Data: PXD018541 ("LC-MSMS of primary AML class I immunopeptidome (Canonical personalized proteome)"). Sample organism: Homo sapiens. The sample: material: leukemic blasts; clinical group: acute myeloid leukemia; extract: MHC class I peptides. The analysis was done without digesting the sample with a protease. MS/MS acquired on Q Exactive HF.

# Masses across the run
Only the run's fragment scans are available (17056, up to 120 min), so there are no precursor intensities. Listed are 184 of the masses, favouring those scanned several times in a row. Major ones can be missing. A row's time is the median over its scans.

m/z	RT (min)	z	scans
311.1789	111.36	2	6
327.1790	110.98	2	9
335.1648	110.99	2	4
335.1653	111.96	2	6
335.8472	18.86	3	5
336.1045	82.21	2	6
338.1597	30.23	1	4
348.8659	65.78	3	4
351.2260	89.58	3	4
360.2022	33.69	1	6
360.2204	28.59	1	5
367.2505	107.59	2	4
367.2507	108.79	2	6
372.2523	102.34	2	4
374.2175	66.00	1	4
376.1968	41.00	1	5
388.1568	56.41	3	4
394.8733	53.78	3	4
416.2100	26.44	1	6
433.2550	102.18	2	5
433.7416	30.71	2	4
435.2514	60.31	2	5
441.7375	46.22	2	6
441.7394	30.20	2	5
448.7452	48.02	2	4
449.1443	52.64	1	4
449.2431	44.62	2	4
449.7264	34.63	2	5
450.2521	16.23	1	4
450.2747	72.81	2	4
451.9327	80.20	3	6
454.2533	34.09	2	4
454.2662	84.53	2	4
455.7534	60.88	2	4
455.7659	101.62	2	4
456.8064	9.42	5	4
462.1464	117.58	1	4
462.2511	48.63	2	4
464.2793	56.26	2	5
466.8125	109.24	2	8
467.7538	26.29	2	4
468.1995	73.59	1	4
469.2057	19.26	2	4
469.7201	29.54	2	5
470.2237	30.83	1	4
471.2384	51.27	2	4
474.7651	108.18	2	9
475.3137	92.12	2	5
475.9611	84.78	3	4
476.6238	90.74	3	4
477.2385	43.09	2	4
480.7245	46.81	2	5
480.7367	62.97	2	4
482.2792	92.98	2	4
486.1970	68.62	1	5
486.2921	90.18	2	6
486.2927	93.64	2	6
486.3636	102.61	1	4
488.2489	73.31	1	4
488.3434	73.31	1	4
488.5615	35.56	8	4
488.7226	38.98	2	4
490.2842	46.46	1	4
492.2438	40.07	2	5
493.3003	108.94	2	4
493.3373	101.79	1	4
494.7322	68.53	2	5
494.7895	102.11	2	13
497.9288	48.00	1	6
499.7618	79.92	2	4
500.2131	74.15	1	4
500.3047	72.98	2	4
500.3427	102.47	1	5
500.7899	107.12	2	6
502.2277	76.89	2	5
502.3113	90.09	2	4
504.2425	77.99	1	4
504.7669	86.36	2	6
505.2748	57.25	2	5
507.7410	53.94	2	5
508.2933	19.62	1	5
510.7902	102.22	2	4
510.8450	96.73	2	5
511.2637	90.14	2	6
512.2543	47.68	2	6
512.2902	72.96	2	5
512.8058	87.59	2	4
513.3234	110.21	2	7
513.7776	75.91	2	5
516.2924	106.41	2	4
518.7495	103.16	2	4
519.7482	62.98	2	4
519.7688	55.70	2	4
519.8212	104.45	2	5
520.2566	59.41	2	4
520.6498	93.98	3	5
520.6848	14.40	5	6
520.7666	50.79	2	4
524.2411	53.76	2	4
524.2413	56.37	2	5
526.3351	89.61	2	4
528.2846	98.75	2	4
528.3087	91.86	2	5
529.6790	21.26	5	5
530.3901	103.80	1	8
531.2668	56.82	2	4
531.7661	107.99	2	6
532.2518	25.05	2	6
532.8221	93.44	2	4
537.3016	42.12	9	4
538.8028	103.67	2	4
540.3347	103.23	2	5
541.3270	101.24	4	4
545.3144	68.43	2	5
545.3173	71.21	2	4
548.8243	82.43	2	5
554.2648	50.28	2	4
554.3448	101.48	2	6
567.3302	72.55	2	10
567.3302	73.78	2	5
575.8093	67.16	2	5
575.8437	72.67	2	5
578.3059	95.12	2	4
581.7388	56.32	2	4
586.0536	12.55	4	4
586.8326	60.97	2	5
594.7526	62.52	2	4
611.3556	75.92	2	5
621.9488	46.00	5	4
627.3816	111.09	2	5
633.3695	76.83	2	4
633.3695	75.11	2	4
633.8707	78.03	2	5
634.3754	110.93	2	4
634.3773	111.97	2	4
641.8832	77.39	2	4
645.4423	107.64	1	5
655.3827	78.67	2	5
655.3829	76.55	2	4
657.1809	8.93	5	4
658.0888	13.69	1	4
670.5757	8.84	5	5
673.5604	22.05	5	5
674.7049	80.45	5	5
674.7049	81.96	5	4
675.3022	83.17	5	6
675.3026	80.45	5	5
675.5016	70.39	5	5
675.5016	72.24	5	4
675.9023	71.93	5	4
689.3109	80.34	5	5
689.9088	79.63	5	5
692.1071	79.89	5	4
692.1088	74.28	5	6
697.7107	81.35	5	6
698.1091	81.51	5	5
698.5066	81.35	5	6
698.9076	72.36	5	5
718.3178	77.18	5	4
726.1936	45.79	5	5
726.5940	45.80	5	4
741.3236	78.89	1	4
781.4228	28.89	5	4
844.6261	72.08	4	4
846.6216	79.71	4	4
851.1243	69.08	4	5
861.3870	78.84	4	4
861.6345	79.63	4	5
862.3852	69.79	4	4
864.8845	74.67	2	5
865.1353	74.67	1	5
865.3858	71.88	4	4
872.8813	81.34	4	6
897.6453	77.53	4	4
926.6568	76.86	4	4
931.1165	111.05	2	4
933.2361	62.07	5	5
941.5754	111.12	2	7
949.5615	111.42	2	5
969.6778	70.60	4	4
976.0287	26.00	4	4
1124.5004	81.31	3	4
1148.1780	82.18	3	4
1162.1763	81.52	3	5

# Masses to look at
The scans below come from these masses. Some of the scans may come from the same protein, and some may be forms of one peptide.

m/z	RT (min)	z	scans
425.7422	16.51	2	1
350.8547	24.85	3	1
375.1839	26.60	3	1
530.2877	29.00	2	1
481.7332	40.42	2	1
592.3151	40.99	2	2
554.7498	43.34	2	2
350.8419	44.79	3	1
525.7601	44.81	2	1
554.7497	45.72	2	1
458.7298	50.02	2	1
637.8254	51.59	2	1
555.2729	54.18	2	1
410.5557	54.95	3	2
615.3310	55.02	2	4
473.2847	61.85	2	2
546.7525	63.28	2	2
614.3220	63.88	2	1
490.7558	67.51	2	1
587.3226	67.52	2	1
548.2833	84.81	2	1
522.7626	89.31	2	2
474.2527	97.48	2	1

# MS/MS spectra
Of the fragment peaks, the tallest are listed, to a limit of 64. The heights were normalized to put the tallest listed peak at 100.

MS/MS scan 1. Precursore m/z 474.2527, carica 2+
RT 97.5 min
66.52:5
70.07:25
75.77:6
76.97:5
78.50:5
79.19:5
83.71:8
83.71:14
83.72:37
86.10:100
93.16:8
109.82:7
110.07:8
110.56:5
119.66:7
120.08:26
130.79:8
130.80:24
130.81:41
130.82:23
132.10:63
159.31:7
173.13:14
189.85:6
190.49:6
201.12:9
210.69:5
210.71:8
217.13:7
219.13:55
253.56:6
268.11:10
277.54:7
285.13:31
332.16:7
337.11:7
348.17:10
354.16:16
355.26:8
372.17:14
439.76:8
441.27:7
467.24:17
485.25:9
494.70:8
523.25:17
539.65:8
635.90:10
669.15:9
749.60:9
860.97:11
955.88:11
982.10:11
Hits:
  FHSLPFSL - firm
From: Ubiquitin carboxyl-terminal hydrolase CYLD (CYLD, Q9NQC7)
Annotated peaks: y1 at 132.10, y2 at 219.13, b2 at 285.13, b3 at 372.17, b4 at 485.25, y2-18 at 201.12, b3-18 at 354.16, b4-18 at 467.24, int PFS at 332.16, P immonium at 70.07, L/I immonium at 86.10, H immonium at 110.07, F immonium at 120.08

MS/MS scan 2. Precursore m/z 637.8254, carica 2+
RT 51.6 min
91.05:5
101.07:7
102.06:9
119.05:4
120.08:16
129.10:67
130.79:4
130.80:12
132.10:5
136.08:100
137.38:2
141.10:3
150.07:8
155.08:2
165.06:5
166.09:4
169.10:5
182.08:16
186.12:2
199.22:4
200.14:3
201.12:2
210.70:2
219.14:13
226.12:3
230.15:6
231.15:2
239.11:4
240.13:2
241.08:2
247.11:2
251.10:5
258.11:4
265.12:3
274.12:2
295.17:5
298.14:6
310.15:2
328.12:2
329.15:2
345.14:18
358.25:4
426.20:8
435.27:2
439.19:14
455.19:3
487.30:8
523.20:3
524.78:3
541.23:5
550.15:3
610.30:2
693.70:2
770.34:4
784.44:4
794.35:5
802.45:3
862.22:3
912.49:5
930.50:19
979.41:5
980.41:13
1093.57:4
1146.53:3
Hits:
  KTKFPAEQYY - firm
From: Translin (TSN, Q15631)
Annotated peaks: y1 at 182.08, y2 at 345.14, y6 at 770.34, b2 at 230.15, b3 at 358.25, b7 at 802.45, b8 at 930.50, b9 at 1093.57, y3-18 at 455.19, b4-18 at 487.30, b7-18 at 784.44, b8-18 at 912.49, int PA-28 at 141.10, int PA at 169.10, int EQ at 258.11, int PAE at 298.14, int AEQ at 329.15, int PAEQ at 426.20, Q immonium at 101.07, E immonium at 102.06, F immonium at 120.08, Y immonium at 136.08

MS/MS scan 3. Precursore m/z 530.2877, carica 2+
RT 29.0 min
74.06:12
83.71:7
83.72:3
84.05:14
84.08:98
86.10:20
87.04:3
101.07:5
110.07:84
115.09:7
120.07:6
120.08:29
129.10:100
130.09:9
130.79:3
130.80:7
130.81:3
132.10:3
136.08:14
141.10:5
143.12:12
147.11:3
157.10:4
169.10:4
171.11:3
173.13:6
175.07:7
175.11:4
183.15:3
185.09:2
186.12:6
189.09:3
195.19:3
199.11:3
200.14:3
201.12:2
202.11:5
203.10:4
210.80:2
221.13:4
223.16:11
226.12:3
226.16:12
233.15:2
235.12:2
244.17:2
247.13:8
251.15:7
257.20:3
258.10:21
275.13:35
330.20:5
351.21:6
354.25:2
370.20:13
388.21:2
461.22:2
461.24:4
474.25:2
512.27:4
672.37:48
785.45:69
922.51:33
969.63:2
Hits:
  HHIGREPTL - firm
From: Plexin-D1 (PLXND1, Q9Y4D7)
Annotated peaks: y1 at 132.10, y2 at 233.15, y3 at 330.20, y6 at 672.37, y7 at 785.45, y8 at 922.51, b2 at 275.13, b3 at 388.21, b3-18 at 370.20, a2 at 247.13, T immonium at 74.06, E-18 immonium at 84.05, L/I immonium at 86.10, H immonium at 110.07

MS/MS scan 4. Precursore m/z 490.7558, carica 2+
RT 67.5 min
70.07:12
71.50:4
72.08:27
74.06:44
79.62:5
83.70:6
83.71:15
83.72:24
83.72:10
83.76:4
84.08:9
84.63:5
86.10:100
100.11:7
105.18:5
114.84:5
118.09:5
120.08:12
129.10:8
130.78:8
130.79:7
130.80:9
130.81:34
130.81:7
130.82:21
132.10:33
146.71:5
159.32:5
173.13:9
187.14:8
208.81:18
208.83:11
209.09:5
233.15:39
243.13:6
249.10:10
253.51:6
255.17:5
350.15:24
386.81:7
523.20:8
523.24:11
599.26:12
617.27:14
Hits:
  (pyro)-QHTPTSITL - good
From: Inactive histone-lysine N-methyltransferase 2E (KMT2E, Q8IZD2) (or a close relative)
Annotated peaks: y1 at 132.10, y2 at 233.15, b2 at 249.10, b3 at 350.15, b6-18 at 617.27, P immonium at 70.07, T immonium at 74.06, L/I immonium at 86.10

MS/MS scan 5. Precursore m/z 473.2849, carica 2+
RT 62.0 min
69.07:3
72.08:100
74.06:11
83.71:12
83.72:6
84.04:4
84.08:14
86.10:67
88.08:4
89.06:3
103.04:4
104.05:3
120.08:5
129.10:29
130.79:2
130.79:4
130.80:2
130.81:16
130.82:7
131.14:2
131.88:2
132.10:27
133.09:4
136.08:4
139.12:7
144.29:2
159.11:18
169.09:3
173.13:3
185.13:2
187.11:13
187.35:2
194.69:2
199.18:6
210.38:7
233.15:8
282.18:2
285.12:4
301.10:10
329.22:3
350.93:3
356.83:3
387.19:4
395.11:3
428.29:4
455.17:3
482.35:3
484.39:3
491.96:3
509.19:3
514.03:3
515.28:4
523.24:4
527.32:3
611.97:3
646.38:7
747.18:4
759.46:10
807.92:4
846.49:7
Hits:
  VSLKVGETI - good
From: Ubiquitin carboxyl-terminal hydrolase CYLD (CYLD, Q9NQC7)
Annotated peaks: y1 at 132.10, y2 at 233.15, y6 at 646.38, y7 at 759.46, y8 at 846.49, b2 at 187.11, b4 at 428.29, b3-18 at 282.18, a2 at 159.11, int SLK at 329.22, int VGET at 387.19, V immonium at 72.08, T immonium at 74.06, E-18 immonium at 84.04, K-17 immonium at 84.08, L/I immonium at 86.10

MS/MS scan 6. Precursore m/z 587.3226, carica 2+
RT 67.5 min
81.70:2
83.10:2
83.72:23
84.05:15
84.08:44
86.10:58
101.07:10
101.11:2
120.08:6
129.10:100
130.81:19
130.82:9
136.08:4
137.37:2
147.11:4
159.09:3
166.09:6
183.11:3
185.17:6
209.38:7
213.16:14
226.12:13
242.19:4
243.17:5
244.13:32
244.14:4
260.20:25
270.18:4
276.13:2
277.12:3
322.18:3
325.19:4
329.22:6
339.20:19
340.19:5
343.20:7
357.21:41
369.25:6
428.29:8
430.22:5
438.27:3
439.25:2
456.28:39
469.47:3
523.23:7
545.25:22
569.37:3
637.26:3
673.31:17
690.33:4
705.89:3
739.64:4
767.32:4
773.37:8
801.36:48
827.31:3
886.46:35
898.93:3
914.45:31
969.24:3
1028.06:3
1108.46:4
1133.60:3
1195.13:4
Hits:
  RSWDQQIKL - firm
From: Histone RNA hairpin-binding protein (SLBP, Q14493)
Annotated peaks: y2 at 260.20, b2 at 244.14, b3 at 430.22, b4 at 545.25, b5 at 673.31, b6 at 801.36, b7 at 914.45, y2-18 at 242.19, y2-17 at 243.17, a6 at 773.37, a7 at 886.46, Q-17 immonium at 84.05, K-17 immonium at 84.08, L/I immonium at 86.10, Q immonium at 101.07, K immonium at 101.11, W immonium at 159.09

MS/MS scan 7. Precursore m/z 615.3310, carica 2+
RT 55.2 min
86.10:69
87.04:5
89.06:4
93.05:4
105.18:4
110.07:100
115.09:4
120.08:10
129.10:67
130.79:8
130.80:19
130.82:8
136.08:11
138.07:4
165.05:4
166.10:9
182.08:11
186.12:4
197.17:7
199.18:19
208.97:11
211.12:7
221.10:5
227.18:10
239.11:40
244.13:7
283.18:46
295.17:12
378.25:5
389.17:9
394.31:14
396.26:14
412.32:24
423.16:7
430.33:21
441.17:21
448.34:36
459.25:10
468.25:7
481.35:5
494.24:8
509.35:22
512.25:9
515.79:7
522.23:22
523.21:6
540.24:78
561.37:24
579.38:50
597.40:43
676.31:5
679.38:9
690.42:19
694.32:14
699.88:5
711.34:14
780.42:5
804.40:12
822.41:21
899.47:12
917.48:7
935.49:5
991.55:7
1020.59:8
Hits:
  HTSDVPGKLIY - firm
From: Integrin beta-2 (ITGB2, P05107)
Annotated peaks: y1 at 182.08, y2 at 295.17, y6 at 690.42, y9 at 991.55, b2 at 239.11, b4 at 441.17, b5 at 540.24, b7 at 694.32, b8 at 822.41, b9 at 935.49, b9(2+) at 468.25, b2-18 at 221.10, b4-18 at 423.16, b5-18 at 522.23, b7-18 at 676.31, b8-18 at 804.40, b9-18 at 917.48, b9-18(2+) at 459.25, b10-18(2+) at 515.79, a2 at 211.12, a5 at 512.25, int GK at 186.12, int LI-28 at 199.18, int LI at 227.18, int PGK at 283.18, int PGKL at 396.26, int PGKLI at 509.35, L/I immonium at 86.10, H immonium at 110.07, Y immonium at 136.08

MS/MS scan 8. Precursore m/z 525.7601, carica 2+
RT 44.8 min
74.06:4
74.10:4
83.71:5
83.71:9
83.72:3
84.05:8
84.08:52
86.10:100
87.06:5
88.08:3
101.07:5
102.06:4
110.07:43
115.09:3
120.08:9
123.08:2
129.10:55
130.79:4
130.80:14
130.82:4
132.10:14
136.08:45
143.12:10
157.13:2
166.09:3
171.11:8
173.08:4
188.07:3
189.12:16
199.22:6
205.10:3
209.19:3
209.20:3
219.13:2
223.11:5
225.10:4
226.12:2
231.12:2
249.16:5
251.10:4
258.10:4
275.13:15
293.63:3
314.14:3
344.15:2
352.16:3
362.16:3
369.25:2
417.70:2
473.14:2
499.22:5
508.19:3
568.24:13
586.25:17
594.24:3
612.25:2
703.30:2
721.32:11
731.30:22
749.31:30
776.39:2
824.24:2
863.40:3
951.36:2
Hits:
  HHSHSYIGL - firm
From: Inactive histone-lysine N-methyltransferase 2E (KMT2E, Q8IZD2)
Annotated peaks: y1 at 132.10, y2 at 189.12, y7 at 776.39, b2 at 275.13, b3 at 362.16, b4 at 499.22, b5 at 586.25, b5(2+) at 293.63, b6 at 749.31, y2-18 at 171.11, b3-18 at 344.15, b5-18 at 568.24, b6-18 at 731.30, a6 at 721.32, int SY-28 at 223.11, int HS at 225.10, int SY at 251.10, L/I immonium at 86.10, H immonium at 110.07, Y immonium at 136.08

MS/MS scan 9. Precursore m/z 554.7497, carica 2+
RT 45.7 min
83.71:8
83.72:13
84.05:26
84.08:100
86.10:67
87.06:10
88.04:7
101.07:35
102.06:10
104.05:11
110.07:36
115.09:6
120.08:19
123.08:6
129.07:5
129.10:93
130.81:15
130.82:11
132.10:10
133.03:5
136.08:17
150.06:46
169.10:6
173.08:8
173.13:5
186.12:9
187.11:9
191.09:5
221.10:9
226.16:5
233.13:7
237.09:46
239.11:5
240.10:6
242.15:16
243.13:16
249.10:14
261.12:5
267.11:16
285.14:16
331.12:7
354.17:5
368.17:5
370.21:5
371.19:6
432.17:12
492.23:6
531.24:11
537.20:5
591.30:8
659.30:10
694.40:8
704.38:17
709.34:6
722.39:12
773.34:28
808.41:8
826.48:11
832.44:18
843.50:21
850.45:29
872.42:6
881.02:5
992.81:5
Hits:
  FHM(ox)VQNVSM - firm
From: Plexin-D1 (PLXND1, Q9Y4D7)
Annotated peaks: y1 at 150.06, y2 at 237.09, b2 at 285.14, b3 at 432.17, b4 at 531.24, b5 at 659.30, b6 at 773.34, b7 at 872.42, b3-64 at 368.17, b6-64 at 709.34, b7-64 at 808.41, Q-17 immonium at 84.05, N immonium at 87.06, Q immonium at 101.07, M immonium at 104.05, H immonium at 110.07, F immonium at 120.08

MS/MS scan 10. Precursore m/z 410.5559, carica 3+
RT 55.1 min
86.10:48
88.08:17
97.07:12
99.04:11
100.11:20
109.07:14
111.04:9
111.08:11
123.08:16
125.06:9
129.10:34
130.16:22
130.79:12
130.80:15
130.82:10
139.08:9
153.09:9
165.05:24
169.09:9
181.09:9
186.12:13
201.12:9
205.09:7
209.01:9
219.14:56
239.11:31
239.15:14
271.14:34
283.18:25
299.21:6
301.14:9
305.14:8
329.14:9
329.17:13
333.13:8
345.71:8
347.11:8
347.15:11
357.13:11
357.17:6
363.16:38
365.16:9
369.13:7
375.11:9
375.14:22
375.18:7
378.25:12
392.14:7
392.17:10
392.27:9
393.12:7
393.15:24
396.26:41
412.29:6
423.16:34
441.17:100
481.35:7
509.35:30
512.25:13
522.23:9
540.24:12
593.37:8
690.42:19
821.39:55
Same neutral mass as scan 7, in a different charge state and at about the same time. Recurring here: that scan's b2, b4, b5 and y6.
Hits:
  HTSDVPGKLIY - good
From: Integrin beta-2 (ITGB2, P05107)
Annotated peaks: y5 at 593.37, y6 at 690.42, y6(2+) at 345.71, b2 at 239.11, b4 at 441.17, b5 at 540.24, b4-18 at 423.16, b5-18 at 522.23, a5 at 512.25, int PGK at 283.18, int GKL at 299.21, int PGKL at 396.26, int GKLI at 412.29, int PGKLI at 509.35, L/I immonium at 86.10

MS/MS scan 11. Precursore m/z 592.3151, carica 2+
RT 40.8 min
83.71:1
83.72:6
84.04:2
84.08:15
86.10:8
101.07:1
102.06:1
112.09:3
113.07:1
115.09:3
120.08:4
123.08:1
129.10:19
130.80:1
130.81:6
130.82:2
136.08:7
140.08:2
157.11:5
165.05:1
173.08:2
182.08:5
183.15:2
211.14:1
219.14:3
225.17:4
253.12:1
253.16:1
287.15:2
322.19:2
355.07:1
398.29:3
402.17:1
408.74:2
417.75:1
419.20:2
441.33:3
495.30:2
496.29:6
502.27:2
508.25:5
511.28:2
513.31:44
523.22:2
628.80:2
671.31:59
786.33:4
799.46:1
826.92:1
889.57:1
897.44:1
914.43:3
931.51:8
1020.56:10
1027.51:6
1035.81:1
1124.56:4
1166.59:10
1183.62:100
Hits:
  RLKDFRDAY - firm
From: H(+)/Cl(-) exchange transporter 7 (CLCN7, P51798)
Annotated peaks: y1 at 182.08, y2 at 253.12, y5 at 671.31, y6 at 786.33, y7 at 914.43, y8 at 1027.51, b3 at 398.29, b4 at 513.31, b6(2+) at 408.74, b7 at 931.51, b2-17 at 253.16, b4-18 at 495.30, b4-17 at 496.29, b5-17(2+) at 322.19, b6-17 at 799.46, precursor at 1183.62, int DFR at 419.20, K-17 immonium at 84.08, L/I immonium at 86.10, R-17 immonium at 112.09, F immonium at 120.08, Y immonium at 136.08

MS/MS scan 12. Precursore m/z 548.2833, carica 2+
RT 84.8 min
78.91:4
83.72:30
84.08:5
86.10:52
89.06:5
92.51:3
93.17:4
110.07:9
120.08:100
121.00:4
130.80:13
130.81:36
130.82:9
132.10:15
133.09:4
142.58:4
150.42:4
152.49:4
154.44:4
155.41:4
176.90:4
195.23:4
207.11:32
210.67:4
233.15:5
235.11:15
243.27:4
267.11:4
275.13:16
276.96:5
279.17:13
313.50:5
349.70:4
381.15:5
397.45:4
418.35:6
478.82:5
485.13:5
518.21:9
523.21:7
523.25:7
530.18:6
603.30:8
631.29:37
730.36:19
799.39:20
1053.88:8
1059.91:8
Hits:
  HHENLVSFL - firm
From: Twisted gastrulation protein homolog 1 (TWSG1, Q9GZX9)
Annotated peaks: y1 at 132.10, y2 at 279.17, b2 at 275.13, b4 at 518.21, b5 at 631.29, b6 at 730.36, b7-18 at 799.39, a5 at 603.30, int SF-28 at 207.11, int SF at 235.11, int HE at 267.11, int HEN at 381.15, L/I immonium at 86.10, H immonium at 110.07, F immonium at 120.08

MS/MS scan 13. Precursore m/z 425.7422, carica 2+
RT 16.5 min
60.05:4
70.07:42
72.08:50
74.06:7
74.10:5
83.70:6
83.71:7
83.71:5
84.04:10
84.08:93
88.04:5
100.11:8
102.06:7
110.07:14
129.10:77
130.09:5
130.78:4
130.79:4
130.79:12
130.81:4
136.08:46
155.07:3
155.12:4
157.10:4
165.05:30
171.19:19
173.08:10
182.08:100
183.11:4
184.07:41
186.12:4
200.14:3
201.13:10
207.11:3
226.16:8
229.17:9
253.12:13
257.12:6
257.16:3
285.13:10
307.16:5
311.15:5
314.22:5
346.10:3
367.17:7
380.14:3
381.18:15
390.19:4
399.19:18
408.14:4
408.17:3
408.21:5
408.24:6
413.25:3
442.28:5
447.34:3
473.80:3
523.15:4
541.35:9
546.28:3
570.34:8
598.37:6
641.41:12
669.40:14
Hits:
  KGKGAVGAY - firm
From: Tuftelin-interacting protein 11 (TFIP11, Q9UBB9)
Annotated peaks: y1 at 182.08, y2 at 253.12, b2 at 186.12, b3 at 314.22, b5 at 442.28, b6 at 541.35, b7 at 598.37, b8 at 669.40, a8 at 641.41, int KGA at 257.16, V immonium at 72.08, K-17 immonium at 84.08, Y immonium at 136.08

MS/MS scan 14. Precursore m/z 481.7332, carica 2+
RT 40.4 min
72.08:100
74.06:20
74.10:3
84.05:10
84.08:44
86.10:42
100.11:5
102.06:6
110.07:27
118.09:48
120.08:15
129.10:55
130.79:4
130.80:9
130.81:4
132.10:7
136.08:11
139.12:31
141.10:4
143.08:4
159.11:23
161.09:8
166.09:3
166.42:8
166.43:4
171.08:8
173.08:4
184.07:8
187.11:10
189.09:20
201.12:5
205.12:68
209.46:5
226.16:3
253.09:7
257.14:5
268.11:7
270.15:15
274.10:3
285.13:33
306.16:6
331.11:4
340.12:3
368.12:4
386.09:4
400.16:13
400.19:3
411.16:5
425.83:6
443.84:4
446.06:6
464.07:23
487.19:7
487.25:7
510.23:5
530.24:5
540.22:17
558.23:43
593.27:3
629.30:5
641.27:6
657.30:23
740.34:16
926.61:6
Hits:
  FHDSAVTSV - firm
From: DDB1- and CUL4-associated factor 4 (DCAF4, Q8WV16) (or a close relative)
Annotated peaks: y1 at 118.09, y2 at 205.12, y3 at 306.16, b2 at 285.13, b3 at 400.16, b4 at 487.19, b5 at 558.23, b6 at 657.30, y2-18 at 187.11, b5-18 at 540.22, b7-18 at 740.34, a2 at 257.14, a5 at 530.24, a6 at 629.30, int TS-28 at 161.09, int TS-18 at 171.08, int TS at 189.09, int VT at 201.12, int HD at 253.09, int DSA at 274.10, int HDS at 340.12, int HDSA at 411.16, V immonium at 72.08, T immonium at 74.06, H immonium at 110.07, F immonium at 120.08

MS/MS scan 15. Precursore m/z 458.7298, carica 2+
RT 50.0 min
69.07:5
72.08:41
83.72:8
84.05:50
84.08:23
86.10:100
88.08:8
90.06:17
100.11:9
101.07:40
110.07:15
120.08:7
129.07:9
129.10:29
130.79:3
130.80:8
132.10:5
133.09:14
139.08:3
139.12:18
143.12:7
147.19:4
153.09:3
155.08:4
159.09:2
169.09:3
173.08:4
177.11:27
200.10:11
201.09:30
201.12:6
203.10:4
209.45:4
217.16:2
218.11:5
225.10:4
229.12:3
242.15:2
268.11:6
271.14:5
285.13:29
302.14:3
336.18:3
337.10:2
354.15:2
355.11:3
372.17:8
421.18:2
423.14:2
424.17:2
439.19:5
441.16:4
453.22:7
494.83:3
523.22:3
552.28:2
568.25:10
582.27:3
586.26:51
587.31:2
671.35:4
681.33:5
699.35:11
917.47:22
Hits:
  FHSVDIQA - firm
From: E3 SUMO-protein ligase RanBP2 (RANBP2, P49792) (or a close relative)
Annotated peaks: y1 at 90.06, y2 at 218.11, b2 at 285.13, b3 at 372.17, b5 at 586.26, b6 at 699.35, y2-18 at 200.10, y2-17 at 201.09, b3-18 at 354.15, b4-18 at 453.22, b5-18 at 568.25, b6-18 at 681.33, a6 at 671.35, int DI-28 at 201.12, int HS at 225.10, int DI at 229.12, int IQ at 242.15, int SVD at 302.14, int HSVD at 439.19, V immonium at 72.08, Q-17 immonium at 84.05, L/I immonium at 86.10, Q immonium at 101.07, H immonium at 110.07, F immonium at 120.08

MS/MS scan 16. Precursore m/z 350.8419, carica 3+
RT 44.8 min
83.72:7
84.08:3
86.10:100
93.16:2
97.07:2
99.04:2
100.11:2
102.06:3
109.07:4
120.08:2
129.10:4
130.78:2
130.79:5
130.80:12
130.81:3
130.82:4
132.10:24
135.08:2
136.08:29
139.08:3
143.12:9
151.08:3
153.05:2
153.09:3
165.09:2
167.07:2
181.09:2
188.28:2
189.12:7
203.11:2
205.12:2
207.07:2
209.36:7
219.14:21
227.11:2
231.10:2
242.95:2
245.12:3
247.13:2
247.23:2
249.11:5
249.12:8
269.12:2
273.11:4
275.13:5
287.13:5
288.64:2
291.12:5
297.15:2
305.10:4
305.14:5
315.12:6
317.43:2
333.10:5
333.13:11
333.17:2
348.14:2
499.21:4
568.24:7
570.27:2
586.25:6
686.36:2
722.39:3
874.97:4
The same neutral mass as scan 8, in a different charge state and at about the same time. Recurring here: scan 8's b2, b4, b5, y1 and y2.
Hits:
  HHSHSYIGL - firm
From: Inactive histone-lysine N-methyltransferase 2E (KMT2E, Q8IZD2)
Annotated peaks: y1 at 132.10, y2 at 189.12, b2 at 275.13, b4 at 499.21, b5 at 586.25, b5-18 at 568.24, a2 at 247.13, L/I immonium at 86.10, Y immonium at 136.08

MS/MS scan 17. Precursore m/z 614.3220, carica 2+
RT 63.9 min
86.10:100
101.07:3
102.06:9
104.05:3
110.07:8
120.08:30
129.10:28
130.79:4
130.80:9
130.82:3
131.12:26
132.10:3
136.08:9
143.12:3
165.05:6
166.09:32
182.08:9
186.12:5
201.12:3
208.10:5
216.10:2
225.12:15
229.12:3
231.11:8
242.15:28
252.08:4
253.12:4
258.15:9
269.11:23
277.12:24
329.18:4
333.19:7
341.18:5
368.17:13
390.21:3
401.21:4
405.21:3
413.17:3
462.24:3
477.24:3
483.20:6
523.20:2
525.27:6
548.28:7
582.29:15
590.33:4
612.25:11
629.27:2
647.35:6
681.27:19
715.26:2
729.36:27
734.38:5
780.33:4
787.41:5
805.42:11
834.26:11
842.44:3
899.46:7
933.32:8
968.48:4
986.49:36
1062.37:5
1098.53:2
Hits:
  IQSGIFGKGSAY - firm
From: RecQ-like DNA helicase BLM (BLM, P54132)
Annotated peaks: y1 at 182.08, y2 at 253.12, y5 at 525.27, y6 at 582.29, y7 at 729.36, y8 at 842.44, y9 at 899.46, y10 at 986.49, b2 at 242.15, b3 at 329.18, y10-18 at 968.48, b2-17 at 225.12, int GK at 186.12, int QS at 216.10, int SGI at 258.15, int FGK at 333.19, int FGKG at 390.21, int SGIF at 405.21, L/I immonium at 86.10, Q immonium at 101.07, F immonium at 120.08, Y immonium at 136.08

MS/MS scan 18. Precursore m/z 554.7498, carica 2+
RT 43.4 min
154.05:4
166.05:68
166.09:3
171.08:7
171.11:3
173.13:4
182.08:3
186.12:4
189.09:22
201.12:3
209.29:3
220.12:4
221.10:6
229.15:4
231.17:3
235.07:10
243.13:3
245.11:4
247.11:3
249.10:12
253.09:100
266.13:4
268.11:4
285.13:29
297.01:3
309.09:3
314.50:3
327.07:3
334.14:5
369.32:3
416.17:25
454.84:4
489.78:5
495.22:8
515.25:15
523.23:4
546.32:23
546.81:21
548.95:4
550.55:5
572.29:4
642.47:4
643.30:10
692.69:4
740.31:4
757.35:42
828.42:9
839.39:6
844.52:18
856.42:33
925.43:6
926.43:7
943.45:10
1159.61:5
Hits:
  FHMVQNVSM(ox) - firm
From: Plexin-D1 (PLXND1, Q9Y4D7)
Annotated peaks: y1 at 166.05, y2 at 253.09, b2 at 285.13, b3 at 416.17, b4 at 515.25, b5 at 643.30, b6 at 757.35, b7 at 856.42, b8 at 943.45, y2-64 at 189.09, y2-18 at 235.07, y3-18 at 334.14, b6-17 at 740.31, b7-17 at 839.39, b8-18 at 925.43, b8-17 at 926.43, a7 at 828.42

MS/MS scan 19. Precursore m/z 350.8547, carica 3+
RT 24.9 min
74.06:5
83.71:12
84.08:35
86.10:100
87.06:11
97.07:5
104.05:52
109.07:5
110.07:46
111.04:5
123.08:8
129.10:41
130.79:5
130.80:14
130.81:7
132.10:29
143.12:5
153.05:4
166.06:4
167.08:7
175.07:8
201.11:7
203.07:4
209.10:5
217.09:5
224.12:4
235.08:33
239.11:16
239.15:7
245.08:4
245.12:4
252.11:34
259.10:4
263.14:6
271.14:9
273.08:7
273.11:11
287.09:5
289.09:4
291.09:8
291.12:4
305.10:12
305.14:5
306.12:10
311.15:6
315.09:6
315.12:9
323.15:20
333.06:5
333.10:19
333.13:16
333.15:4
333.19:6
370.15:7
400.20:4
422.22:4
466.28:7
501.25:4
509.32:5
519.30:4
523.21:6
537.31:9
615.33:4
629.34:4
Hits:
  NHAVKTHML - firm
From: tRNA pseudouridine(38/39) synthase (PUS3, Q9BZE2)
Annotated peaks: y1 at 132.10, y2 at 263.14, y3 at 400.20, y4 at 501.25, y5 at 629.34, b2 at 252.11, b3 at 323.15, b4 at 422.22, b2-17 at 235.08, b3-18 at 305.14, b3-17 at 306.12, a1 at 87.06, a2 at 224.12, int HA at 209.10, int TH at 239.11, int THM at 370.15, int VKTH at 466.28, T immonium at 74.06, K-17 immonium at 84.08, L/I immonium at 86.10, M immonium at 104.05, H immonium at 110.07

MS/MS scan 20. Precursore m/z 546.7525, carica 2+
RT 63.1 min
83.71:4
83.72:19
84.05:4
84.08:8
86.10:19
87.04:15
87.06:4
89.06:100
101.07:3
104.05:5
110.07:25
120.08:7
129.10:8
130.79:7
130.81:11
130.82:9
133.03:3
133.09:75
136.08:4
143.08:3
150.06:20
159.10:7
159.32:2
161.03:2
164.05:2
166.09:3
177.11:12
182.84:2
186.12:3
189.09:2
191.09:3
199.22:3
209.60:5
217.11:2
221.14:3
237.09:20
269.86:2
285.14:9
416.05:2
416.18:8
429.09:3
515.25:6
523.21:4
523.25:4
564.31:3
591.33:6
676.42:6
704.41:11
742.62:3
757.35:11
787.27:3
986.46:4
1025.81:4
Compared with scan 9, this peptide measures about 15.99 Da lighter. The peaks in common include that scan's b2, y1 and y2. Moved by the same mass: scan 9's b3 to 416.18, b4 to 515.25, b6 to 757.35.
Hits:
  FHMVQNVSM - firm
From: Plexin-D1 (PLXND1, Q9Y4D7)
Annotated peaks: y1 at 150.06, y2 at 237.09, b2 at 285.14, b3 at 416.18, b4 at 515.25, b6 at 757.35, Q-17 immonium at 84.05, N immonium at 87.06, Q immonium at 101.07, M immonium at 104.05, H immonium at 110.07, F immonium at 120.08

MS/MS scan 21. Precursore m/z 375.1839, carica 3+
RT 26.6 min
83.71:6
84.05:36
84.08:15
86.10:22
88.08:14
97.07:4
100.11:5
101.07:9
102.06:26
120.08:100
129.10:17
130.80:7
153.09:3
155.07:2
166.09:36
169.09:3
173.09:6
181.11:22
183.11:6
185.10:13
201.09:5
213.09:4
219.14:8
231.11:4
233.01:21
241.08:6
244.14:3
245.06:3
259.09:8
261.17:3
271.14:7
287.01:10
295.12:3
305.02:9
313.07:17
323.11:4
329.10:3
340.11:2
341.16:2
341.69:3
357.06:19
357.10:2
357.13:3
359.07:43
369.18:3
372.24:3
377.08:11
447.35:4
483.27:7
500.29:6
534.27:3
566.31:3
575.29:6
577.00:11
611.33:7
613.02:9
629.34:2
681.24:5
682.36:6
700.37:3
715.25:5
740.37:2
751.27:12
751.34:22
Hits:
  RSKQAEEEF - firm
From: Threonine--tRNA ligase 1, cytoplasmic (TARS1, P26639)
Annotated peaks: y1 at 166.09, b2 at 244.14, b3 at 372.24, b4 at 500.29, b6 at 700.37, b4-17 at 483.27, b6-18 at 682.36, b6-18(2+) at 341.69, precursor-18(3+) at 369.18, E-18 immonium at 84.05, K-17 immonium at 84.08, Q immonium at 101.07, E immonium at 102.06, F immonium at 120.08

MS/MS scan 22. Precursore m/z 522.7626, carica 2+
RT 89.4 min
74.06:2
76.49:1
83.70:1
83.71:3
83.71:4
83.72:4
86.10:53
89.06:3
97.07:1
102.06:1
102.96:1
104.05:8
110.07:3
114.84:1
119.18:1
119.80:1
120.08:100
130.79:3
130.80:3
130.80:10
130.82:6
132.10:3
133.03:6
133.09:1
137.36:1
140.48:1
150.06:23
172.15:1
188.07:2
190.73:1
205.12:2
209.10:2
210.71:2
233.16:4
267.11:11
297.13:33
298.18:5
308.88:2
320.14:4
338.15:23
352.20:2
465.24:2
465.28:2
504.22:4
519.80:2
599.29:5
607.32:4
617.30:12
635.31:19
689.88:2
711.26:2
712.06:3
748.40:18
Hits:
  EHAPSIIFM - firm
From: 26S proteasome regulatory subunit 8 (PSMC5, P62195)
Annotated peaks: y1 at 150.06, y2 at 297.13, b2 at 267.11, b3 at 338.15, b6 at 635.31, b7 at 748.40, b3-18 at 320.14, b5-18 at 504.22, b6-18 at 617.30, a1 at 102.06, a6 at 607.32, int HA at 209.10, int PSI at 298.18, L/I immonium at 86.10, M immonium at 104.05, H immonium at 110.07, F immonium at 120.08

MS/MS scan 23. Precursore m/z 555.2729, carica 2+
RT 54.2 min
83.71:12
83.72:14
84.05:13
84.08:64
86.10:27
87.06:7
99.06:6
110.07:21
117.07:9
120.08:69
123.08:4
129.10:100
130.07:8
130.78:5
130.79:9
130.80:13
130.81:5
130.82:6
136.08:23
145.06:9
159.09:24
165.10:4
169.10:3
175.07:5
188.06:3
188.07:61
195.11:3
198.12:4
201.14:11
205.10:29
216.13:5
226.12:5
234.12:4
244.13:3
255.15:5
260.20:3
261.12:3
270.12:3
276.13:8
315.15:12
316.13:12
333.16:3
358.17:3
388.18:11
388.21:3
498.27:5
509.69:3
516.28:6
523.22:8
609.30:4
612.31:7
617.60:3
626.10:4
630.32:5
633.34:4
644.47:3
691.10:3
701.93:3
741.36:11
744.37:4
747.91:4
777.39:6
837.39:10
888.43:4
Hits:
  GSKDKNFQW - firm
From: E3 SUMO-protein ligase RanBP2 (RANBP2, P49792)
Annotated peaks: y1 at 205.10, y2 at 333.16, y6 at 837.39, b2 at 145.06, b4 at 388.18, b5 at 516.28, b6 at 630.32, b7 at 777.39, y2-18 at 315.15, y2-17 at 316.13, b3-18 at 255.15, b5-18 at 498.27, b6-18 at 612.31, b8-17 at 888.43, a2 at 117.07, int DKN at 358.17, Q-17 immonium at 84.05, K-17 immonium at 84.08, N immonium at 87.06, F immonium at 120.08, W immonium at 159.09

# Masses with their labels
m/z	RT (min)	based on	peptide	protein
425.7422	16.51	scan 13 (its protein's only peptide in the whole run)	KGKGAVGAY	TFIP11 (rests on one peptide)
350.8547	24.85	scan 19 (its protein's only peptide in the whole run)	NHAVKTHML	PUS3 (rests on one peptide)
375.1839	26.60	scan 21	RSKQAEEEF	TARS1
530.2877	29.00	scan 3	HHIGREPTL	PLXND1
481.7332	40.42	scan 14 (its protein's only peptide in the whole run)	FHDSAVTSV	DCAF4 (or a close relative) (rests on one peptide)
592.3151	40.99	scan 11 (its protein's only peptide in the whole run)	RLKDFRDAY	CLCN7 (rests on one peptide)
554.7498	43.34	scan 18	FHMVQNVSM(ox)	PLXND1
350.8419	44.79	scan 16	HHSHSYIGL	KMT2E
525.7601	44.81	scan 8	HHSHSYIGL	KMT2E
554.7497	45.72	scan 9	FHM(ox)VQNVSM	PLXND1
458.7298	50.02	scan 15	FHSVDIQA	RANBP2 (or a close relative)
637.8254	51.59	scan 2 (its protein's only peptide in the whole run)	KTKFPAEQYY	TSN (rests on one peptide)
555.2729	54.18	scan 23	GSKDKNFQW	RANBP2
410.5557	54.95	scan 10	HTSDVPGKLIY	ITGB2
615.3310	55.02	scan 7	HTSDVPGKLIY	ITGB2
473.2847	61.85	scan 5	VSLKVGETI	CYLD
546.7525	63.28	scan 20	FHMVQNVSM	PLXND1
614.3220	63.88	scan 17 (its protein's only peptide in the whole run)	IQSGIFGKGSAY	BLM (rests on one peptide)
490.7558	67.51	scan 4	(pyro)-QHTPTSITL	KMT2E (or a close relative)
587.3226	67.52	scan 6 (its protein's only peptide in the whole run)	RSWDQQIKL	SLBP (rests on one peptide)
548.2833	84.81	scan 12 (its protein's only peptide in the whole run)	HHENLVSFL	TWSG1 (rests on one peptide)
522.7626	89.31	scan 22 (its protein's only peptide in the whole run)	EHAPSIIFM	PSMC5 (rests on one peptide)
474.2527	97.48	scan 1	FHSLPFSL	CYLD

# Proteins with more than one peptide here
- Scans 1 and 5: 2 peptides of Ubiquitin carboxyl-terminal hydrolase CYLD (CYLD, Q9NQC7). These scans cover residues 236-244 and 416-423 of its 956 residues.
- Scans 3, 9, 18 and 20: 2 peptides of Plexin-D1 (PLXND1, Q9Y4D7). These scans cover residues 1094-1102 and 1105-1113 of its 1925 residues.
- Scans 4, 8 and 16: 2 peptides of Inactive histone-lysine N-methyltransferase 2E (KMT2E, Q8IZD2). These scans cover residues 51-59 and 207-215 of its 1858 residues. 1 of the peptides could also come from a close relative.
- Scans 15 and 23: 2 peptides of E3 SUMO-protein ligase RanBP2 (RANBP2, P49792). These scans cover residues 633-640 and 2864-2872 of its 3224 residues. 1 of the peptides could also come from a close relative.